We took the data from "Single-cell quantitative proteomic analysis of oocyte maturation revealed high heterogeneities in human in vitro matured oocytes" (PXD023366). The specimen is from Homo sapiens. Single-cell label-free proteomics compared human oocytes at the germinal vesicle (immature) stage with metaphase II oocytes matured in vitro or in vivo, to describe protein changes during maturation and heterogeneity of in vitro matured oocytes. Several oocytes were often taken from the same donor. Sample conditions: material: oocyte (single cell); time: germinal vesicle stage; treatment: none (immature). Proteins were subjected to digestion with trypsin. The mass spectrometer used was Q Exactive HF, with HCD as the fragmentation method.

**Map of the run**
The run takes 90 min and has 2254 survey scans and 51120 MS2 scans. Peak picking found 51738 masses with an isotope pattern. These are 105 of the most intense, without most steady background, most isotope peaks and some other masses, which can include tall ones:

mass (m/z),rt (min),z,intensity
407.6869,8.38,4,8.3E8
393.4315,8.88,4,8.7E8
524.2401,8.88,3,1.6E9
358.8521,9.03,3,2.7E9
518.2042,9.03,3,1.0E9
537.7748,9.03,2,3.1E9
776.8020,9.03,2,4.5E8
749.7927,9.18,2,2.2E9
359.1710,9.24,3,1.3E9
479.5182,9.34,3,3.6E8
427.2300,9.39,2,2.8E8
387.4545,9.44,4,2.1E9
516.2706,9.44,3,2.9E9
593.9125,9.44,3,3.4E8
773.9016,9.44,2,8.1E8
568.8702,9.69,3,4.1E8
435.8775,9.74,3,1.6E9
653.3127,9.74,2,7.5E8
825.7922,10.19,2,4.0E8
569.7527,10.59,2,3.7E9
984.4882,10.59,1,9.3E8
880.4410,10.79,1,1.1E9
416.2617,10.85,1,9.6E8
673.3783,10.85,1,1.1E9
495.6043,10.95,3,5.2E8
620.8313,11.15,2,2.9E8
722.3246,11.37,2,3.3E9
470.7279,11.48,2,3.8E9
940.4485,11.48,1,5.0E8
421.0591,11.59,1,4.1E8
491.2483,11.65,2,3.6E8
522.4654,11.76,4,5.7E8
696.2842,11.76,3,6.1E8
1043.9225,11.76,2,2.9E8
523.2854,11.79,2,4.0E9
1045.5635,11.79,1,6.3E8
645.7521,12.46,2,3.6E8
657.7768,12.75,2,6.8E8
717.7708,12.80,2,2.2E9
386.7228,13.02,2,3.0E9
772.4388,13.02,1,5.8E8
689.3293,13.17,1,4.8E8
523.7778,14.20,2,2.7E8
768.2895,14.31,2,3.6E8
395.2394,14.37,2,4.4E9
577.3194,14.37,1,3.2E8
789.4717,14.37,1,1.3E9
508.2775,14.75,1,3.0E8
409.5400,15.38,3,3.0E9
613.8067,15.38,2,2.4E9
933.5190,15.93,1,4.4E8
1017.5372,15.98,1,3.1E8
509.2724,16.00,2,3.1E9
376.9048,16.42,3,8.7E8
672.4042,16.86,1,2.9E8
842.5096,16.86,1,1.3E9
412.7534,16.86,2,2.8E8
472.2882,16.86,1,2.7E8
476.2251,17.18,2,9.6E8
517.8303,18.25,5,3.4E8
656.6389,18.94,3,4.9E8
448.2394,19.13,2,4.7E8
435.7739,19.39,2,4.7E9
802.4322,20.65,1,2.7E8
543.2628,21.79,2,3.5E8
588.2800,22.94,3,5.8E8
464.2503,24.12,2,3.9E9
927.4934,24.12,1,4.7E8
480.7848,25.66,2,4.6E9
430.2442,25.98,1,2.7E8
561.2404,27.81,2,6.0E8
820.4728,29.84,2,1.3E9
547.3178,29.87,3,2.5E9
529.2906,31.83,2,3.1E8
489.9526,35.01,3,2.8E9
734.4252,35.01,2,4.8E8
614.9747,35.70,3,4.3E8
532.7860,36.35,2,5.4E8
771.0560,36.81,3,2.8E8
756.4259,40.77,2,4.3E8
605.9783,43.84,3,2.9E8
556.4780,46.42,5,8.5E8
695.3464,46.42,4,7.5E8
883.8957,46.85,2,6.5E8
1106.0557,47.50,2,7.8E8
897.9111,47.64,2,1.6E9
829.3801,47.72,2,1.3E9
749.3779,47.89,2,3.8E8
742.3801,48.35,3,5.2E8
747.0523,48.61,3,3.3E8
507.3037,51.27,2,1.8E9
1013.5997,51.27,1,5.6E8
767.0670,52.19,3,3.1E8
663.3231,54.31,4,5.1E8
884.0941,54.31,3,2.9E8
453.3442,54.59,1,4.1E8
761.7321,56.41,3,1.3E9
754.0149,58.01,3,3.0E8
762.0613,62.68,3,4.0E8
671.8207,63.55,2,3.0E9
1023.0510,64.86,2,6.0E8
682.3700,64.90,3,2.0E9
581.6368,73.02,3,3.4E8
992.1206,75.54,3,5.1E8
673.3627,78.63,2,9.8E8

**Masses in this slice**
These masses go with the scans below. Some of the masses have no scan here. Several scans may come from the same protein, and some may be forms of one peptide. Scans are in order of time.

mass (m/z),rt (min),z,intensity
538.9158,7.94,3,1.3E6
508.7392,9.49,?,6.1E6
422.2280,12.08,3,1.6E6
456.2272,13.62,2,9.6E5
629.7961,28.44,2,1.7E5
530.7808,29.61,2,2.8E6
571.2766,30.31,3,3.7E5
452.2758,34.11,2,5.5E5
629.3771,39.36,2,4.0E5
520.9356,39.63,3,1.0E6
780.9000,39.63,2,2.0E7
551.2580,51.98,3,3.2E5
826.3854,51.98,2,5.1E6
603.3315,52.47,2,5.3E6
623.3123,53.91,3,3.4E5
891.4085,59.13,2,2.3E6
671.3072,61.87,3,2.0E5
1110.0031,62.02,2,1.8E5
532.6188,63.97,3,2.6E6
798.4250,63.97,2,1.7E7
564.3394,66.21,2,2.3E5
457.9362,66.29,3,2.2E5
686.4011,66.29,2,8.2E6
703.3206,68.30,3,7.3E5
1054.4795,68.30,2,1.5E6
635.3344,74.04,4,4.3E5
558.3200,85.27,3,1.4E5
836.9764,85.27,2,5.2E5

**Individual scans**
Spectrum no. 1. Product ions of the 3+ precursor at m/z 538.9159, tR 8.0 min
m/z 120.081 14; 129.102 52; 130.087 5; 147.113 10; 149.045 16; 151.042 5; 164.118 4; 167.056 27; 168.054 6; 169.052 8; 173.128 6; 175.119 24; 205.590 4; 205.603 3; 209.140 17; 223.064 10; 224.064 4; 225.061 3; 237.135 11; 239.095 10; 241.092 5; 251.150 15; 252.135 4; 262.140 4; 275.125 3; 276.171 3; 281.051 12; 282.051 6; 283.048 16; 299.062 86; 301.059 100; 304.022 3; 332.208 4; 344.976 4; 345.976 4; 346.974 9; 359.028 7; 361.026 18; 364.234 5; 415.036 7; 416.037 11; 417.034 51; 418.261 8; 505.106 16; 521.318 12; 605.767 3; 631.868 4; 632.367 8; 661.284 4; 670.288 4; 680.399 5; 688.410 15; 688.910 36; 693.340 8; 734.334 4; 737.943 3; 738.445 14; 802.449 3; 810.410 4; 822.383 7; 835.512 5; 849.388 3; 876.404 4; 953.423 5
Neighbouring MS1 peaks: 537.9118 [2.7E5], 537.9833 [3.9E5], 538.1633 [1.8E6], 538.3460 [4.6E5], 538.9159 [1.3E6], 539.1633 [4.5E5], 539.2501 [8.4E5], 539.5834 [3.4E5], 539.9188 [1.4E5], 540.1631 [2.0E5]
Leading candidate: FKEGAEMESSKEDK
Assignment confidence: strong, 90%
From: Nucleotide exchange factor SIL1 (SIL1, Q9H173)
Ion assignments: 120.081 = imm F, 129.102 = y1-H2O, 130.087 = y1-NH3, 147.113 = y1, 262.140 = y2, 276.171 = b2, 605.767 = y11(2+), 661.284 = y12-H2O(2+), 670.288 = y12(2+), 693.340 = y6, 734.334 = y13(2+), 822.383 = y7, 953.423 = y8

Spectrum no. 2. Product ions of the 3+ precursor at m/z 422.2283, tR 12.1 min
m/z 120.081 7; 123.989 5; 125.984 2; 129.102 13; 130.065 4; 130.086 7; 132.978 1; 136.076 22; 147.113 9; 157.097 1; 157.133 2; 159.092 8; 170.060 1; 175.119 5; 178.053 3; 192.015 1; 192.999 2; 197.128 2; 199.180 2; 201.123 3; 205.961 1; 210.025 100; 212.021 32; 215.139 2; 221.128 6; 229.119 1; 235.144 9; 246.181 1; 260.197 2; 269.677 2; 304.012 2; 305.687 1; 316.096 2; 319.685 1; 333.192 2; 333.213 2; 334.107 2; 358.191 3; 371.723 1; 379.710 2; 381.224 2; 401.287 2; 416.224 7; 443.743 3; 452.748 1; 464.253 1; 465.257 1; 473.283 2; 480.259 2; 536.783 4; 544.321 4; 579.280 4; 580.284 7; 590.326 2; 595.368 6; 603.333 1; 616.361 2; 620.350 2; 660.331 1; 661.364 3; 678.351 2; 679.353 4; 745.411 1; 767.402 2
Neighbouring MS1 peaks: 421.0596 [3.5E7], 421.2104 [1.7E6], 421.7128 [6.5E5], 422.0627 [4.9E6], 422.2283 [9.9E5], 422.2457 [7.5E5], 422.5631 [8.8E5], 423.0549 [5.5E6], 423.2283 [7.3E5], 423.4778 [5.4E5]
Leading candidate: ELRKEEFWK
Assignment confidence: strong, 90%
From: NACHT, LRR and PYD domains-containing protein 9 (NLRP9, Q7RTR0)
Ion assignments: 120.081 = imm F, 129.102 = y1-H2O, 130.086 = y1-NH3, 147.113 = y1, 159.092 = imm W, 215.139 = a2, 319.685 = b5-H2O(2+), 333.192 = y2, 381.224 = b3-H2O, 416.224 = precursor-H2O(3+), 480.259 = y3, 767.402 = b6-H2O
Probably co-isolated: YVDMSVK (2+), giving 246.181 = y2, 333.213 = y3, 464.253 = y4, 579.280 = y5, 678.351 = y6

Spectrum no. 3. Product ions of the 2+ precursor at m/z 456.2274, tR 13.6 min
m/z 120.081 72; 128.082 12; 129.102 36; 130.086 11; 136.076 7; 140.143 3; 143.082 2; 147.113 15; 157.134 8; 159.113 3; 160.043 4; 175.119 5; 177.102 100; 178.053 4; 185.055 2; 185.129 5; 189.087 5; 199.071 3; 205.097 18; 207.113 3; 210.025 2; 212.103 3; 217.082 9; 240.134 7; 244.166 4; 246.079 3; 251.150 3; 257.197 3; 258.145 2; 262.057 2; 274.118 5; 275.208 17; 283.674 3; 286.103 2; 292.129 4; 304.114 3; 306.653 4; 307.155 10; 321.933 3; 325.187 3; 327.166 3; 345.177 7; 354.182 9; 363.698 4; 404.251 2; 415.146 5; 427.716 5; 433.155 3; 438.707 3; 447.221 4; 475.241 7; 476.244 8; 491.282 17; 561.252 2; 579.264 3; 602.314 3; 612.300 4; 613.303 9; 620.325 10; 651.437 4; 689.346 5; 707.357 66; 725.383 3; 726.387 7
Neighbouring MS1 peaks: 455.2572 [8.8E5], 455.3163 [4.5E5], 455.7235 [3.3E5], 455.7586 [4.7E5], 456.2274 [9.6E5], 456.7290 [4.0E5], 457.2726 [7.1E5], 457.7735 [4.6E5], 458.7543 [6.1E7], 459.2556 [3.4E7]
Leading candidate: GFSESEKK
Assignment confidence: very strong, 99%
From: NACHT, LRR and PYD domains-containing protein 9 (NLRP9, Q7RTR0)
Ion assignments: 120.081 = imm F, 129.102 = y1-H2O, 130.086 = y1-NH3, 147.113 = y1, 177.102 = a2, 189.087 = internal SE-CO, 199.071 = internal SE-H2O, 205.097 = b2, 217.082 = internal SE, 240.134 = internal EK-H2O, 257.197 = y2-H2O, 258.145 = internal EK, 274.118 = b3-H2O, 275.208 = y2, 286.103 = internal SES-H2O, 292.129 = b3, 304.114 = internal SES, 345.177 = y6-H2O(2+), 354.182 = y6(2+), 404.251 = y3, 427.716 = y7(2+), 433.155 = internal SESE, 447.221 = precursor-H2O(2+), 491.282 = y4, 602.314 = y5-H2O, 620.325 = y5, 689.346 = y6-H2O, 707.357 = y6

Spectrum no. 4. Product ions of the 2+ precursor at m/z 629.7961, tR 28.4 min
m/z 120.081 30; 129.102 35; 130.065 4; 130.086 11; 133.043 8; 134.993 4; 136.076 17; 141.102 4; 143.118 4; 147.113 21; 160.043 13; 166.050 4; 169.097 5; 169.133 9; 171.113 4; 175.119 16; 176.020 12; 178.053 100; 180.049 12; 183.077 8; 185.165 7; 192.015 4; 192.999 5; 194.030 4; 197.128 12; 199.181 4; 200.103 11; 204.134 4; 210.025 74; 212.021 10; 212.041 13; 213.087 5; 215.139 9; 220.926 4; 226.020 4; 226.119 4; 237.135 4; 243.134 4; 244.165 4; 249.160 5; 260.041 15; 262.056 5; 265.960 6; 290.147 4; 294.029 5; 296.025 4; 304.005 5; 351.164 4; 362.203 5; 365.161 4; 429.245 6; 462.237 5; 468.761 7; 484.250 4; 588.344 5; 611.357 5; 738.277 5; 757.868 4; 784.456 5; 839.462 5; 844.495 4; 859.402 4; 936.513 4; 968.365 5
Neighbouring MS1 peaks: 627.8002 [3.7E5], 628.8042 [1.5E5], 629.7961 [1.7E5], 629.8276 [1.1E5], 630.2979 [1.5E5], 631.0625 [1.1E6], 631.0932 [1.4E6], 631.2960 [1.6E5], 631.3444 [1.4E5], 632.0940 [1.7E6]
Leading candidate: ELC[+57.0215]SM[+15.9949]FITNK
Assignment confidence: strong, 90%
From: NACHT, LRR and PYD domains-containing protein 9 (NLRP9, Q7RTR0)
Ion assignments: 120.081 = imm F, 129.102 = y1-H2O, 130.086 = y1-NH3, 133.043 = imm C(cam), 147.113 = y1, 215.139 = a2, 243.134 = b2, 362.203 = y3

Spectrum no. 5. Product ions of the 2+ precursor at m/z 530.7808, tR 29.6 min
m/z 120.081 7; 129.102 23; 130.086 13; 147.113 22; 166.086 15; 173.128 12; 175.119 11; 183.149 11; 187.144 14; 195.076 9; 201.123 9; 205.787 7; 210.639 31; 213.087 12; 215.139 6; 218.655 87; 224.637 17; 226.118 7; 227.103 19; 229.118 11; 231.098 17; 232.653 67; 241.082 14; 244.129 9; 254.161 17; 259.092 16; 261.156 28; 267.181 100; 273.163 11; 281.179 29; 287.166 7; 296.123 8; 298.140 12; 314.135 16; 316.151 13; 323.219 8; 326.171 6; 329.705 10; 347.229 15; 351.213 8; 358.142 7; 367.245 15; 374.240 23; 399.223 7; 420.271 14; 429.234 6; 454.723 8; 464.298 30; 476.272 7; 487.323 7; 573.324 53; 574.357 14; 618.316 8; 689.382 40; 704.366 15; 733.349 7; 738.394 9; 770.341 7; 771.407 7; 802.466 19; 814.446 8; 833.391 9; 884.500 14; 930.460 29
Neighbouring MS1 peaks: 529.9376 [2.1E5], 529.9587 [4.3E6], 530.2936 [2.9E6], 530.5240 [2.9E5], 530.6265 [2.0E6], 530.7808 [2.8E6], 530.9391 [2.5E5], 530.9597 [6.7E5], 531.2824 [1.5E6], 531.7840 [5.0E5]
Leading candidate: EEIDSILNK
Assignment confidence: very strong, 99%
From: Spermine synthase (SMS, P52788)
Ion assignments: 129.102 = y1-H2O, 130.086 = y1-NH3, 147.113 = y1, 231.098 = a2, 241.082 = b2-H2O, 244.129 = y2-NH3, 259.092 = b2, 261.156 = y2, 374.240 = y3, 487.323 = y4, 574.357 = y5, 689.382 = y6, 802.466 = y7
Probably co-isolated: LPRPPPPEMPESLK (3+), giving 347.229 = y3, 367.245 = b3, 464.298 = b4, 476.272 = y4, 573.324 = y5, 704.366 = y6, 884.500 = b8, 930.460 = y8

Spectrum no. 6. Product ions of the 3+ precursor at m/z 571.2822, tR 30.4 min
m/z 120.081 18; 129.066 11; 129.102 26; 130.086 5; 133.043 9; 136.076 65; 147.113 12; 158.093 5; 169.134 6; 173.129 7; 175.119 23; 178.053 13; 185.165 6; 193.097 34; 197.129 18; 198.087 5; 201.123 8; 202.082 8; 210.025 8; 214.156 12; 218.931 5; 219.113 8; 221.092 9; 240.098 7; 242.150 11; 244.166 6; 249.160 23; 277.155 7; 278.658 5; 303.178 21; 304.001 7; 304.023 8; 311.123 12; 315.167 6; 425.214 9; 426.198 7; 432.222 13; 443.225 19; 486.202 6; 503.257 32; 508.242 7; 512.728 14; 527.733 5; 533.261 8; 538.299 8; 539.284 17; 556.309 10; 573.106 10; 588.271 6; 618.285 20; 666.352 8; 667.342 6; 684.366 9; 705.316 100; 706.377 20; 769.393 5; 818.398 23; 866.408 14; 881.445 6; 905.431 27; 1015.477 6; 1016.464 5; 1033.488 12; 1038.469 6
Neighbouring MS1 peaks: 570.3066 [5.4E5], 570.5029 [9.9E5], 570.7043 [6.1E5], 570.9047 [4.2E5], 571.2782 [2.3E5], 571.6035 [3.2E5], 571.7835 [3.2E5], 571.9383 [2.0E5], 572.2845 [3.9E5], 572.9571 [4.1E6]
Leading candidate: QQQQQQQQQQQQR
Assignment confidence: weak, 60%
Could also be: EMEEHRQAERLQR [very weak, 5%]
From: CUGBP Elav-like family member 3 (CELF3, Q5SZQ8) (or a close relative), if the peptide is right
Ion assignments for the first candidate: 158.093 = y1-NH3, 175.119 = y1, 240.098 = b2-NH3, 303.178 = y2

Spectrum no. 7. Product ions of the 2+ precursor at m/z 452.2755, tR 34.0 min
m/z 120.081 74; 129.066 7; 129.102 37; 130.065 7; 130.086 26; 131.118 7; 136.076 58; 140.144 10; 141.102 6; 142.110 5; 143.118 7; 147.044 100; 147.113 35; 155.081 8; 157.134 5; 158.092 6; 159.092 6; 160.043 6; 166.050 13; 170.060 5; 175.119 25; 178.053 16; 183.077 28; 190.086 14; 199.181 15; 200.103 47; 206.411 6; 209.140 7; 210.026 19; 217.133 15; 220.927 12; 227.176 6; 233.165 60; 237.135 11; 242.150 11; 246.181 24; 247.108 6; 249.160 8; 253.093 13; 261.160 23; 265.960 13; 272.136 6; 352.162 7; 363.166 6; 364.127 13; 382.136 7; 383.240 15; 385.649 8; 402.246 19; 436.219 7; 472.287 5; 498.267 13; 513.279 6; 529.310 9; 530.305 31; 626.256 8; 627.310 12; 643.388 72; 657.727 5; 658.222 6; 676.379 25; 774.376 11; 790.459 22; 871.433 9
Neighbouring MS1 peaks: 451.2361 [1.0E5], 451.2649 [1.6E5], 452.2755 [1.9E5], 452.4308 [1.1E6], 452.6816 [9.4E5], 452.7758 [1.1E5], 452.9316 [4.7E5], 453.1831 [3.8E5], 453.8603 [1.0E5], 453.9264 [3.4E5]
Leading candidate: LFLQINR
Assignment confidence: very strong, 99%
From: NACHT, LRR and PYD domains-containing protein 9 (NLRP9, Q7RTR0)
Ion assignments: 120.081 = imm F, 158.092 = y1-NH3, 175.119 = y1, 233.165 = a2, 261.160 = b2, 272.136 = y2-NH3, 402.246 = y3, 513.279 = y4-NH3, 530.305 = y4, 643.388 = y5, 790.459 = y6

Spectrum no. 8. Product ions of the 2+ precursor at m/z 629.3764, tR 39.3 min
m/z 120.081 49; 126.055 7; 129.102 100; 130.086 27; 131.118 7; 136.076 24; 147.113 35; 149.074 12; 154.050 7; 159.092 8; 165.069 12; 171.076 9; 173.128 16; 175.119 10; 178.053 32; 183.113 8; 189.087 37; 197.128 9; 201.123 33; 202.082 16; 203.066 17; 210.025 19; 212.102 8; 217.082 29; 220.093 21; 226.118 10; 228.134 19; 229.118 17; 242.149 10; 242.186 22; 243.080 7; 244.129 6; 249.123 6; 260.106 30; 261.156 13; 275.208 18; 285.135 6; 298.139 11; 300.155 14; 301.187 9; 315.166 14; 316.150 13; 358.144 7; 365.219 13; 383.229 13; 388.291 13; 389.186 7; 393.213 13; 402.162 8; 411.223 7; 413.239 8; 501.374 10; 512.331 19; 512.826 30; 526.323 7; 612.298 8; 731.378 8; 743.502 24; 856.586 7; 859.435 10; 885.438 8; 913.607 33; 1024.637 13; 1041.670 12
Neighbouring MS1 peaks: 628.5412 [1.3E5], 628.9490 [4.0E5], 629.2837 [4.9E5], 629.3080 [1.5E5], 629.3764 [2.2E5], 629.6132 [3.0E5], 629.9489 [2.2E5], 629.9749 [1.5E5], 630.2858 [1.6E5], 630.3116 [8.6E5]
Leading candidate: SEQGLIEILKK
Assignment confidence: very strong, 99%
From: Programmed cell death protein 5 (PDCD5, O14737)
Ion assignments: 129.102 = y1-H2O, 130.086 = y1-NH3, 147.113 = y1, 189.087 = a2, 217.082 = b2, 275.208 = y2, 388.291 = y3, 402.162 = b4, 413.239 = internal GLIE, 501.374 = y4, 512.331 = y9-H2O(2+), 512.826 = y9-NH3(2+), 743.502 = y6, 856.586 = y7, 913.607 = y8, 1024.637 = y9-NH3, 1041.670 = y9

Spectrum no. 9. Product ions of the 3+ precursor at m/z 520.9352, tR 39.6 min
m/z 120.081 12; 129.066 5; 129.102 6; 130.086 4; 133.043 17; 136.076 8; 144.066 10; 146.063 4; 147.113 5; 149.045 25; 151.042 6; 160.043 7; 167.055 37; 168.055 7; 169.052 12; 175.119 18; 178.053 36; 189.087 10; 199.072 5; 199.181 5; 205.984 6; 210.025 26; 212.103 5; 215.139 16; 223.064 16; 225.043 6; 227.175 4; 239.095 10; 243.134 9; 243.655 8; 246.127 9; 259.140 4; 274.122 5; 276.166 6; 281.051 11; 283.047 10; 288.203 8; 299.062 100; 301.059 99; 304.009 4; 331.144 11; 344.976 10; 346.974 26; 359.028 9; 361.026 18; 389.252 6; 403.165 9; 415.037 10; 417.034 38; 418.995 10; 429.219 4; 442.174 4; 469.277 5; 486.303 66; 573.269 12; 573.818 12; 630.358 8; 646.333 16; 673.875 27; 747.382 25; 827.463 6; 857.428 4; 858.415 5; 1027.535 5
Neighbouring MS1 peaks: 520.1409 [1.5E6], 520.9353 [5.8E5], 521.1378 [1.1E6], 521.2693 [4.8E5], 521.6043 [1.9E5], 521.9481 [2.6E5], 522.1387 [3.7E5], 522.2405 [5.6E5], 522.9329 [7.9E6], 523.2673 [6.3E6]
Leading candidate: LEC[+57.0215]LGLQTC[+57.0215]PITR
Assignment confidence: very strong, 99%
From: NACHT, LRR and PYD domains-containing protein 9 (NLRP9, Q7RTR0)
Ion assignments: 133.043 = imm C(cam), 175.119 = y1, 215.139 = a2, 243.134 = b2, 243.655 = y4(2+), 259.140 = y2-NH3, 276.166 = y2, 331.144 = internal C[+57.0215]LG, 389.252 = y3, 403.165 = b3, 429.219 = y7-H2O(2+), 469.277 = y4-NH3, 486.303 = y4, 573.269 = b5, 646.333 = y5, 747.382 = y6, 857.428 = y7-H2O, 858.415 = y7-NH3, 1027.535 = y9-H2O

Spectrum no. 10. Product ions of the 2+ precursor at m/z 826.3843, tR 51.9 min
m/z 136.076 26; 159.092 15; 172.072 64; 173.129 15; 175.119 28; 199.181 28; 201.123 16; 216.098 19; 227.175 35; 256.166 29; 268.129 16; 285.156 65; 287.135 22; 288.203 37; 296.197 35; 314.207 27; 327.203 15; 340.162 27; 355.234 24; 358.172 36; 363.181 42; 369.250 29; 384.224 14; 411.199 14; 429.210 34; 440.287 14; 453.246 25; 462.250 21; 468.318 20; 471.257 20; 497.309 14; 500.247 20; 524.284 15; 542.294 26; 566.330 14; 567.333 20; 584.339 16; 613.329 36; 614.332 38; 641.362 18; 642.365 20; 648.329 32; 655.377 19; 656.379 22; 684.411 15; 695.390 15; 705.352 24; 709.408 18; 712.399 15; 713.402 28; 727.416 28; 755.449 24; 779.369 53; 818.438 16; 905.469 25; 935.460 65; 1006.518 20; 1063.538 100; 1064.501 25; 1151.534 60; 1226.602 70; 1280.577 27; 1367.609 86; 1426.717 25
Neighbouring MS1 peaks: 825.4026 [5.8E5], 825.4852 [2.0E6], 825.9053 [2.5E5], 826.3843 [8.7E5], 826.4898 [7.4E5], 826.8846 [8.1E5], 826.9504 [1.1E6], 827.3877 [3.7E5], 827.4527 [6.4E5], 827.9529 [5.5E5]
Leading candidate: NGLSESEGVMWVGMR
Assignment confidence: very strong, 99%
From: NACHT, LRR and PYD domains-containing protein 9 (NLRP9, Q7RTR0)
Ion assignments: 159.092 = imm W, 172.072 = b2, 175.119 = y1, 268.129 = b3-NH3, 285.156 = b3, 363.181 = y3, 462.250 = y4, 648.329 = y5, 779.369 = y6, 935.460 = y8, 1064.501 = y9, 1151.534 = y10, 1280.577 = y11, 1367.609 = y12
Probably co-isolated: LLSLYGTSLSQSDIR (2+), giving 227.175 = b2, 288.203 = y2, 314.207 = b3, 705.352 = y6, 818.438 = y7, 905.469 = y8, 1006.518 = y9, 1063.538 = y10, 1226.602 = y11, 1426.717 = y13

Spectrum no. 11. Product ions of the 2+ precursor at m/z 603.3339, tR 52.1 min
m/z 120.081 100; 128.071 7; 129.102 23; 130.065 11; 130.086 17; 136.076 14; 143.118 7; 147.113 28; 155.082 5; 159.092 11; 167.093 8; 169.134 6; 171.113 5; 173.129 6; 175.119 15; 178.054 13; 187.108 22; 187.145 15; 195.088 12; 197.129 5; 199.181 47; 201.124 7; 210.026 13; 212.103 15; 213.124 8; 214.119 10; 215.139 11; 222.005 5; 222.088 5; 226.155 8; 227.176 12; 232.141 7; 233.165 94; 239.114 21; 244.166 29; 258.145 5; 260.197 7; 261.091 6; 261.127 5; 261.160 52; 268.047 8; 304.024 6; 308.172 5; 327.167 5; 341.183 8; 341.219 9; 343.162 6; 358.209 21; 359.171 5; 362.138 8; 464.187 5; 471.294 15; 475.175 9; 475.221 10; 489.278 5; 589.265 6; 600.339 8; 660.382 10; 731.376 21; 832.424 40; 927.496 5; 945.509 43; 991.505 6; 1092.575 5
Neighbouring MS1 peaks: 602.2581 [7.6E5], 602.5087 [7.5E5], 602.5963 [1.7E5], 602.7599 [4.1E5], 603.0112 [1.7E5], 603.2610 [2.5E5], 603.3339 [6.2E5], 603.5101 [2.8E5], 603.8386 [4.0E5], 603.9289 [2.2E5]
Leading candidate: LFLTMEINPK
Assignment confidence: very strong, 99%
From: Cytoplasmic dynein 1 heavy chain 1 (DYNC1H1, Q14204)
Ion assignments: 120.081 = imm F, 129.102 = y1-H2O, 130.086 = y1-NH3, 147.113 = y1, 187.145 = internal LT-CO, 197.129 = internal LT-H2O, 212.103 = internal NP, 215.139 = internal LT, 226.155 = y2-H2O, 233.165 = a2, 244.166 = y2, 261.091 = internal ME, 261.160 = b2, 341.183 = y3-NH3, 358.209 = y3, 362.138 = internal TME, 471.294 = y4, 475.221 = internal LTME, 600.339 = y5, 731.376 = y6, 832.424 = y7, 927.496 = y8-H2O, 945.509 = y8, 1092.575 = y9

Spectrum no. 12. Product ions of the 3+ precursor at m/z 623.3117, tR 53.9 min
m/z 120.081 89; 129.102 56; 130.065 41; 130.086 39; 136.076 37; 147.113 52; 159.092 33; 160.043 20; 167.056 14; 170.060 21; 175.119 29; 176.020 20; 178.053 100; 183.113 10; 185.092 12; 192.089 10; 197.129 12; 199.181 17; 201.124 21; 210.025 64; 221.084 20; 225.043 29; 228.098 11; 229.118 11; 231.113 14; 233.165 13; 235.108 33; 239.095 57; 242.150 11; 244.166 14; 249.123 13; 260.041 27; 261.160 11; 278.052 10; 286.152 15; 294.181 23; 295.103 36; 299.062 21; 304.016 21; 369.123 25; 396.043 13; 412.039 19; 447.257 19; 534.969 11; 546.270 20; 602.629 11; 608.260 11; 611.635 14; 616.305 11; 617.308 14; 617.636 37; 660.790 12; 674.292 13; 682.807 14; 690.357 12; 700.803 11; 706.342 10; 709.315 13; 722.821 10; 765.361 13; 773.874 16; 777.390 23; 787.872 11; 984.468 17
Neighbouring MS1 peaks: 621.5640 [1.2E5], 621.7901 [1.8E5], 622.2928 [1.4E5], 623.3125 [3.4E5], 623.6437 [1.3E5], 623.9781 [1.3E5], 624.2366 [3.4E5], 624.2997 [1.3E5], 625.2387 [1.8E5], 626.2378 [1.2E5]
Leading candidate: no confident match

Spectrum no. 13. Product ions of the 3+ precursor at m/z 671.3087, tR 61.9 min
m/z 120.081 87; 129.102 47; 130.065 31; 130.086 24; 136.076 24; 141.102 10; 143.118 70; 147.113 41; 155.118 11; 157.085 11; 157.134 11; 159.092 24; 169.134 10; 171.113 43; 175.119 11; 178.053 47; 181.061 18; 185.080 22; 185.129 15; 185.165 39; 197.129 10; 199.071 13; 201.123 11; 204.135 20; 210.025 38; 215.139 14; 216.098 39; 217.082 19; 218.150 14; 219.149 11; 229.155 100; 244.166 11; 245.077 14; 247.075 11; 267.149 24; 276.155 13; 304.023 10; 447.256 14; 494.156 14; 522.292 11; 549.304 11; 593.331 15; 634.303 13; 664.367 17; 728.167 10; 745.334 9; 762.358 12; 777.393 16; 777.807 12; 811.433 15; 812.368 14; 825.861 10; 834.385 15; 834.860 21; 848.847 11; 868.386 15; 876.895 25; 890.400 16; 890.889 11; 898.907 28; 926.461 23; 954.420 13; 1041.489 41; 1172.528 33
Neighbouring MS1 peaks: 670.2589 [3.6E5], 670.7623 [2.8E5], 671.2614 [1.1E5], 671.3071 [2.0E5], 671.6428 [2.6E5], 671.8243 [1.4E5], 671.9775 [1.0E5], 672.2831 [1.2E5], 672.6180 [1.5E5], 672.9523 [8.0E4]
Leading candidate: unassigned
Some peaks fit a peptide that may have been co-isolated: AVMDDFAAFVEK (2+), giving 147.113 = y1, 171.113 = b2, 276.155 = y2, 522.292 = y4, 593.331 = y5, 664.367 = y6, 811.433 = y7, 926.461 = y8, 1041.489 = y9, 1172.528 = y10

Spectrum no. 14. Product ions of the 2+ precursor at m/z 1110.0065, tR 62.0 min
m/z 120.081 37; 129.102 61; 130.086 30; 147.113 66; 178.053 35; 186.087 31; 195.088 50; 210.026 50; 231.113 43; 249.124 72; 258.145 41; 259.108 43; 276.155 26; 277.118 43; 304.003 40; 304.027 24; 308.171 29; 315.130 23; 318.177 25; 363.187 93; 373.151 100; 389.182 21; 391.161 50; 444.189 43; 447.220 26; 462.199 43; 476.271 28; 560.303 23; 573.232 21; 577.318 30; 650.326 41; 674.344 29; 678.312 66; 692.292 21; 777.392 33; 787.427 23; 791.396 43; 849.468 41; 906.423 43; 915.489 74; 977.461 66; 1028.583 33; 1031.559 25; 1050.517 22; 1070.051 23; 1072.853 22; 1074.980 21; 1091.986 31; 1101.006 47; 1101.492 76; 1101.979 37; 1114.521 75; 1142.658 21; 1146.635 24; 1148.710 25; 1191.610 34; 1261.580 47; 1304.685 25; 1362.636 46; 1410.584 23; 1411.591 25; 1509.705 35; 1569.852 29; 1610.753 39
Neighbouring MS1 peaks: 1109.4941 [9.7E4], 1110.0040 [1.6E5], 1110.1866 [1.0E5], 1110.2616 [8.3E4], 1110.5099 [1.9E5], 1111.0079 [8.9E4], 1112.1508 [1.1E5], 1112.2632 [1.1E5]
Leading candidate: unassigned

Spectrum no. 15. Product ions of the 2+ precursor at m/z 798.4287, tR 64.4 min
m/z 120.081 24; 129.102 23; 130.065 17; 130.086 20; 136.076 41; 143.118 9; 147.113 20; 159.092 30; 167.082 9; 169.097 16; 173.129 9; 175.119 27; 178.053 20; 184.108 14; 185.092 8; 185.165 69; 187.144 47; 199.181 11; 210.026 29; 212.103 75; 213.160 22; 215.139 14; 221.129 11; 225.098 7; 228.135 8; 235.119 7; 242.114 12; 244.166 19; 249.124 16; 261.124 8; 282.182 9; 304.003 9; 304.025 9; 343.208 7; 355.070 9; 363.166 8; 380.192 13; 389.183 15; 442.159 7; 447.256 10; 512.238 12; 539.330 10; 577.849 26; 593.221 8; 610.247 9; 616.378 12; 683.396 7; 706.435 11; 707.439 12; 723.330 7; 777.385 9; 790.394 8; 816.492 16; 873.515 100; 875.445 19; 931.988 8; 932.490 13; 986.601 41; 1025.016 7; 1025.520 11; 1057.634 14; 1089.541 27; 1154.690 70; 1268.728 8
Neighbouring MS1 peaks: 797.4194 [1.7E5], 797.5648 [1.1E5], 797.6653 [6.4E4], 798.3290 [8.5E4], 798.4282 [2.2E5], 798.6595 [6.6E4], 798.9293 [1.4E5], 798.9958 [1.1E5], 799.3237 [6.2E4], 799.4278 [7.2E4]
Leading candidate: DDPNPAIGSITQLVR
Assignment confidence: very strong, 99%
From: NACHT, LRR and PYD domains-containing protein 9 (NLRP9, Q7RTR0)
Ion assignments: 175.119 = y1, 282.182 = internal PAI, 380.192 = internal PNPA, 442.159 = b4, 577.849 = y11(2+), 593.221 = b6-NH3, 610.247 = b6, 616.378 = y5, 683.396 = y13(2+), 723.330 = b7, 816.492 = y7, 873.515 = y8, 986.601 = y9, 1057.634 = y10, 1154.690 = y11, 1268.728 = y12

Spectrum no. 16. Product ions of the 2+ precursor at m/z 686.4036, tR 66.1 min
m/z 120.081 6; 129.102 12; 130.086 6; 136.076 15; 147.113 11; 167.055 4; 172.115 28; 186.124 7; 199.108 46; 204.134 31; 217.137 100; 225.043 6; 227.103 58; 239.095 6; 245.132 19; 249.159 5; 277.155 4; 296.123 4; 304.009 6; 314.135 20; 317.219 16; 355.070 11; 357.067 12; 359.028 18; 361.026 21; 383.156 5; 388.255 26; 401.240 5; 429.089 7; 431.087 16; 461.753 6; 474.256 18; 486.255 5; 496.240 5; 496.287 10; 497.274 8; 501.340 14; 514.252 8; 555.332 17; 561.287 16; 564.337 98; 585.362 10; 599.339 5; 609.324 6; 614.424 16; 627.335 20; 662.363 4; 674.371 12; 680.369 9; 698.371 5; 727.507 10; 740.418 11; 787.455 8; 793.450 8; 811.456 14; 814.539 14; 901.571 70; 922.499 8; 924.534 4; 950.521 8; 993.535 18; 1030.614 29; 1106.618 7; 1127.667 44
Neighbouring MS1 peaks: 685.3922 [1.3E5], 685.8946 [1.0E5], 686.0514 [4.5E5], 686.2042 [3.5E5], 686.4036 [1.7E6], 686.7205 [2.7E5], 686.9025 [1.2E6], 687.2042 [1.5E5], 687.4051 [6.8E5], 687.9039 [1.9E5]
Leading candidate: MLPESSLLIALGK
Assignment confidence: very strong, 99%
From: NACHT, LRR and PYD domains-containing protein 9 (NLRP9, Q7RTR0)
Ion assignments: 129.102 = y1-H2O, 130.086 = y1-NH3, 147.113 = y1, 186.124 = y2-H2O, 199.108 = internal PE-CO, 204.134 = y2, 217.137 = a2, 227.103 = internal PE, 245.132 = b2, 296.123 = internal PES-H2O, 314.135 = internal PES, 317.219 = y3, 388.255 = y4, 401.240 = internal SSLL, 501.340 = y5, 514.252 = internal PESSL, 555.332 = y11-H2O(2+), 564.337 = y11(2+), 614.424 = y6, 627.335 = internal PESSLL, 727.507 = y7, 814.539 = y8, 901.571 = y9, 1030.614 = y10, 1127.667 = y11

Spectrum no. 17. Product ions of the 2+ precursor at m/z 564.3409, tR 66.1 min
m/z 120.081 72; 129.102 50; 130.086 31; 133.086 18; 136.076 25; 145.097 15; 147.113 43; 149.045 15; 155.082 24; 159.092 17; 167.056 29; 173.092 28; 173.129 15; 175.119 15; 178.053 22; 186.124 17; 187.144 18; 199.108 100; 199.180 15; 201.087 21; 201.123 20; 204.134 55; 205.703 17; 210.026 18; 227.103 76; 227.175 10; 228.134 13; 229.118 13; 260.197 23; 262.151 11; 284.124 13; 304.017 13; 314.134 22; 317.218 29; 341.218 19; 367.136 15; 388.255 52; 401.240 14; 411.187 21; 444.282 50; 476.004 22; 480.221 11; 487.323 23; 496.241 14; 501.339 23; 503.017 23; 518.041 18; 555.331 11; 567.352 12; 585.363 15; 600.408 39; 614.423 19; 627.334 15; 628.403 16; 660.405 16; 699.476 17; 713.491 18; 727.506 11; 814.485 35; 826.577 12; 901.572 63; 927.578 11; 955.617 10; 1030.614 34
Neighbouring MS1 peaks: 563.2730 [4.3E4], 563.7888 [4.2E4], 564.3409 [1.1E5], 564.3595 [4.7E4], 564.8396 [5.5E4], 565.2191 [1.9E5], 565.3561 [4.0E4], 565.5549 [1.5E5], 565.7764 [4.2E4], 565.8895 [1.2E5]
Against scan 16, this peptide measures about 244.13 Da lighter. The peaks in common include scan 16's y2, y3, y4, y5, y6, y7, y9 and y10.
Leading candidate: PESSLLIALGK
Assignment confidence: very strong, 99%
From: NACHT, LRR and PYD domains-containing protein 9 (NLRP9, Q7RTR0)
Ion assignments: 129.102 = y1-H2O, 130.086 = y1-NH3, 147.113 = y1, 186.124 = y2-H2O, 199.108 = a2, 204.134 = y2, 227.103 = b2, 314.134 = b3, 317.218 = y3, 388.255 = y4, 401.240 = internal SSLL, 496.241 = b5-H2O, 501.339 = y5, 555.331 = precursor-H2O(2+), 614.423 = y6, 627.334 = b6, 727.506 = y7, 901.572 = y9, 1030.614 = y10

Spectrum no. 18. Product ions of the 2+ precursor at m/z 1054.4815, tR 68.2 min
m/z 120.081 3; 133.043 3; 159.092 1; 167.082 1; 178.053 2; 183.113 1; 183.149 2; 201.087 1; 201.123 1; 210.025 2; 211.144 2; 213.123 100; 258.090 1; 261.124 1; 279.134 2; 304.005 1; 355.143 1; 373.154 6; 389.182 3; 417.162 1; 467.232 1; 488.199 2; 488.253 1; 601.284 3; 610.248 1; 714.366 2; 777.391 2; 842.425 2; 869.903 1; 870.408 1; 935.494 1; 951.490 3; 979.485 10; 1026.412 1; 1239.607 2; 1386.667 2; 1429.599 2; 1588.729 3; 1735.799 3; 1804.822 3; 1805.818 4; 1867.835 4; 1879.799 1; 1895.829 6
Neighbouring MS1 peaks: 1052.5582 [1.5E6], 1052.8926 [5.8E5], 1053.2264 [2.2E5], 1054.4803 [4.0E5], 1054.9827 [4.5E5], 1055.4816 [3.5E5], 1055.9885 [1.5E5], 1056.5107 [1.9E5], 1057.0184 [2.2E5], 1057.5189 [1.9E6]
Leading candidate: ISAEEALQHPYFSDFC[+57.0215]PP
Assignment confidence: very strong, 99%
From: Cyclin-dependent kinase 5 (CDK5, Q00535)
Ion assignments: 120.081 = imm F, 133.043 = imm C(cam), 183.113 = b2-H2O, 201.087 = internal AE, 201.123 = b2, 213.123 = y2, 258.090 = internal C[+57.0215]P, 261.124 = internal PY, 355.143 = y3-H2O, 373.154 = y3, 417.162 = internal SAEE, 601.284 = b6, 610.248 = internal PYFSD, 714.366 = b7, 842.425 = b8, 951.490 = a9, 979.485 = b9, 1239.607 = b11, 1386.667 = b12, 1588.729 = b14, 1735.799 = b15, 1867.835 = a16, 1895.829 = b16

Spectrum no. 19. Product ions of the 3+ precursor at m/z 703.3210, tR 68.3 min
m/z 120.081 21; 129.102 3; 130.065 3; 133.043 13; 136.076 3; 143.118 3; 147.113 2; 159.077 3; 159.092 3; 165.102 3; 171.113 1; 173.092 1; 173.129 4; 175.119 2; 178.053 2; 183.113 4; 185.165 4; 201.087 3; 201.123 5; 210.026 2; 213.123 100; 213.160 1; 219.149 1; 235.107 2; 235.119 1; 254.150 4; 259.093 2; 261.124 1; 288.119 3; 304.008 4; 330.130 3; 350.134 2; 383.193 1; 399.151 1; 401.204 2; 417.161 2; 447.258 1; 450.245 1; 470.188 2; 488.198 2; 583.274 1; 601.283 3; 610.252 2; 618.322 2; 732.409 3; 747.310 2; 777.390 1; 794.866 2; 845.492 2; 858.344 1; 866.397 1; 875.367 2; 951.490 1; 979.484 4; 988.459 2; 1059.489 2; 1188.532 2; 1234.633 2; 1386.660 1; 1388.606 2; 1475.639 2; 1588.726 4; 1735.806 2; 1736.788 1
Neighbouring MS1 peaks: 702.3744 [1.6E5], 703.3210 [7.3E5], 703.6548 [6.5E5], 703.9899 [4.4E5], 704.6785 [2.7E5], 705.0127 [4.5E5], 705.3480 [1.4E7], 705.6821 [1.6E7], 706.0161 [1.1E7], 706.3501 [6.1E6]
Same neutral mass as scan 18, in a different charge state and at about the same time. The peaks in common include scan 18's b2, b6, b9, b12, b14, b15 and y2.
Leading candidate: ISAEEALQHPYFSDFC[+57.0215]PP
Assignment confidence: strong, 90%
From: Cyclin-dependent kinase 5 (CDK5, Q00535)
Ion assignments: 120.081 = imm F, 133.043 = imm C(cam), 136.076 = imm Y, 159.077 = internal SA, 173.092 = internal AE-CO, 173.129 = a2, 183.113 = b2-H2O, 201.087 = internal AE, 201.123 = b2, 213.123 = y2, 235.107 = internal FS, 235.119 = internal HP, 254.150 = b3-H2O, 259.093 = internal EE, 261.124 = internal PY, 288.119 = internal SAE, 330.130 = internal AEE, 350.134 = internal FSD, 383.193 = b4-H2O, 401.204 = b4, 417.161 = internal SAEE, 450.245 = internal ALQH, 583.274 = b6-H2O, 601.283 = b6, 610.252 = internal PYFSD, 794.866 = b14(2+), 951.490 = a9, 979.484 = b9, 1386.660 = b12, 1588.726 = b14, 1735.806 = b15

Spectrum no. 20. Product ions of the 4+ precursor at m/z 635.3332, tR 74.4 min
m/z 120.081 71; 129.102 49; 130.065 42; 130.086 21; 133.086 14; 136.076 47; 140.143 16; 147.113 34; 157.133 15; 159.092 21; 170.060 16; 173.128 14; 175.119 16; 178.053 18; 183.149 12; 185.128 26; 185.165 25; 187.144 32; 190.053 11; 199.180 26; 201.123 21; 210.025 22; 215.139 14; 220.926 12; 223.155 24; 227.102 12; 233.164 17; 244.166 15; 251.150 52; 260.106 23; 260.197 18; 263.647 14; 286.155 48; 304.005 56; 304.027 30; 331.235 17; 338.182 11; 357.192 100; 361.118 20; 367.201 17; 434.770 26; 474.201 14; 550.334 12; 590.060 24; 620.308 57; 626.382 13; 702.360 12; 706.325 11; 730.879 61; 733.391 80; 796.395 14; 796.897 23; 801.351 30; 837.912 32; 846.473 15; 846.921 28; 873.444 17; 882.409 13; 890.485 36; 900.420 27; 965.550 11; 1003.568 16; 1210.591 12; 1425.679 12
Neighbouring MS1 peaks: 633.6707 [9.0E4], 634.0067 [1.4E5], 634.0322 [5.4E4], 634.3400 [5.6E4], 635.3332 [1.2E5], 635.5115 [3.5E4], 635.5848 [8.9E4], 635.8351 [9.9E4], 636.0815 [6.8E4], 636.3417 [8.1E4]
Leading candidate: HLSLVENPLRDEGMTLLC[+57.0215]EALK
Assignment confidence: very strong, 99%
From: NACHT, LRR and PYD domains-containing protein 9 (NLRP9, Q7RTR0)
Ion assignments: 129.102 = y1-H2O, 130.086 = y1-NH3, 147.113 = y1, 223.155 = a2, 251.150 = b2, 260.197 = y2, 331.235 = y3, 338.182 = b3, 361.118 = internal C[+57.0215]EA, 367.201 = y6(2+), 474.201 = internal LC[+57.0215]EA, 550.334 = b5, 620.308 = y5, 702.360 = b12(2+), 730.879 = b13(2+), 733.391 = y6, 796.395 = b14(2+), 796.897 = b14(2+) 13C, 837.912 = b15-H2O(2+), 846.473 = y7, 846.921 = b15(2+), 873.444 = y15(2+), 1003.568 = b9

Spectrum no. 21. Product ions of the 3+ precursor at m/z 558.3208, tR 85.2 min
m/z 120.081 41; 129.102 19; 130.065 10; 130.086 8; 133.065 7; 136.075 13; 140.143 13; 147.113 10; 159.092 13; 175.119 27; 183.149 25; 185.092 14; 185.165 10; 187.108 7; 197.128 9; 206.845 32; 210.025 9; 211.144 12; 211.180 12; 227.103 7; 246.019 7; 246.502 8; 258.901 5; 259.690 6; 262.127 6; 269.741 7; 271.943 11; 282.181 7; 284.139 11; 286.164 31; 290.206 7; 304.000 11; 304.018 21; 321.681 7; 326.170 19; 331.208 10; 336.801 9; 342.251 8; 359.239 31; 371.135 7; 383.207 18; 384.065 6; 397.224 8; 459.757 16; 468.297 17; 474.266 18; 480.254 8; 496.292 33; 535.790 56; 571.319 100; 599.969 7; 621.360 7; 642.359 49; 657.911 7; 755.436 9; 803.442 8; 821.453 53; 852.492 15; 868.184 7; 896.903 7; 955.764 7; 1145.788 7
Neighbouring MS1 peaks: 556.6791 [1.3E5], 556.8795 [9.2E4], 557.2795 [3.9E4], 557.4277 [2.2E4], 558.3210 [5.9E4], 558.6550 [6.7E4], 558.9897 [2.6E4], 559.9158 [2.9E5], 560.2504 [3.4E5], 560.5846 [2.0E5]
Leading candidate: VPWIPLDPLAPDLAR
Assignment confidence: very strong, 99%
From: Bifunctional peptidase and (3S)-lysyl hydroxylase JMJD7 (JMJD7, P0C870)
Ion assignments: 159.092 = imm W, 175.119 = y1, 183.149 = internal IP-CO, 197.128 = b2, 211.144 = internal IP, 282.181 = internal PLA, 284.139 = internal PW, 286.164 = y5(2+), 321.681 = y6(2+), 326.170 = internal PLD, 359.239 = y3, 383.207 = b3, 397.224 = internal PWI, 468.297 = a4, 474.266 = y4, 496.292 = b4, 571.319 = y5, 642.359 = y6, 755.436 = y7, 803.442 = b7-H2O, 821.453 = b7, 852.492 = y8

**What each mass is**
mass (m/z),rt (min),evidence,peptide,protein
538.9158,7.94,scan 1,FKEGAEMESSKEDK,SIL1
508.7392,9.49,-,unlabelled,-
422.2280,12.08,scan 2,ELRKEEFWK,NLRP9
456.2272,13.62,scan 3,GFSESEKK,NLRP9
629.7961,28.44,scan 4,ELC[+57.0215]SM[+15.9949]FITNK,NLRP9
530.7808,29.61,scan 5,EEIDSILNK,SMS
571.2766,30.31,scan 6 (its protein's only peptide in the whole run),QQQQQQQQQQQQR (uncertain),"CELF3 (or a close relative), if the peptide is right (rests on one peptide)"
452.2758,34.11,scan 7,LFLQINR,NLRP9
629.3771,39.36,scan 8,SEQGLIEILKK,PDCD5
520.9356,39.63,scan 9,LEC[+57.0215]LGLQTC[+57.0215]PITR,NLRP9
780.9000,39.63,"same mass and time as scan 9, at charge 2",LEC[+57.0215]LGLQTC[+57.0215]PITR,NLRP9
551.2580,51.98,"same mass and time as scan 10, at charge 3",NGLSESEGVMWVGMR,NLRP9
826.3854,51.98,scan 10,NGLSESEGVMWVGMR,NLRP9
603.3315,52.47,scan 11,LFLTMEINPK,DYNC1H1
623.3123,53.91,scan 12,unlabelled,-
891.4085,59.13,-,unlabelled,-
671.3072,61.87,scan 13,unlabelled,-
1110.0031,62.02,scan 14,unlabelled,-
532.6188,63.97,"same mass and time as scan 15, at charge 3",DDPNPAIGSITQLVR,NLRP9
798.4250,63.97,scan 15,DDPNPAIGSITQLVR,NLRP9
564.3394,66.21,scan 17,PESSLLIALGK,NLRP9
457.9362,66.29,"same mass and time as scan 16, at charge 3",MLPESSLLIALGK,NLRP9
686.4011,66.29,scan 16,MLPESSLLIALGK,NLRP9
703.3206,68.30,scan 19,ISAEEALQHPYFSDFC[+57.0215]PP,CDK5
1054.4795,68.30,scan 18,ISAEEALQHPYFSDFC[+57.0215]PP,CDK5
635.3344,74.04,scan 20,HLSLVENPLRDEGMTLLC[+57.0215]EALK,NLRP9
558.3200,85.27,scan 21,VPWIPLDPLAPDLAR,JMJD7
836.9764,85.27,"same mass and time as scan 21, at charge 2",VPWIPLDPLAPDLAR,JMJD7

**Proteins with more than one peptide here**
- Scans 2, 3, 4, 7, 9, 10, 15, 16, 17 and 20: 10 peptides of NACHT, LRR and PYD domains-containing protein 9 (NLRP9, Q7RTR0). These scans cover residues 17-25, 75-81, 265-277, 297-304, 418-432, 464-478, 621-630, 746-767 and 887-899 of its 991 residues.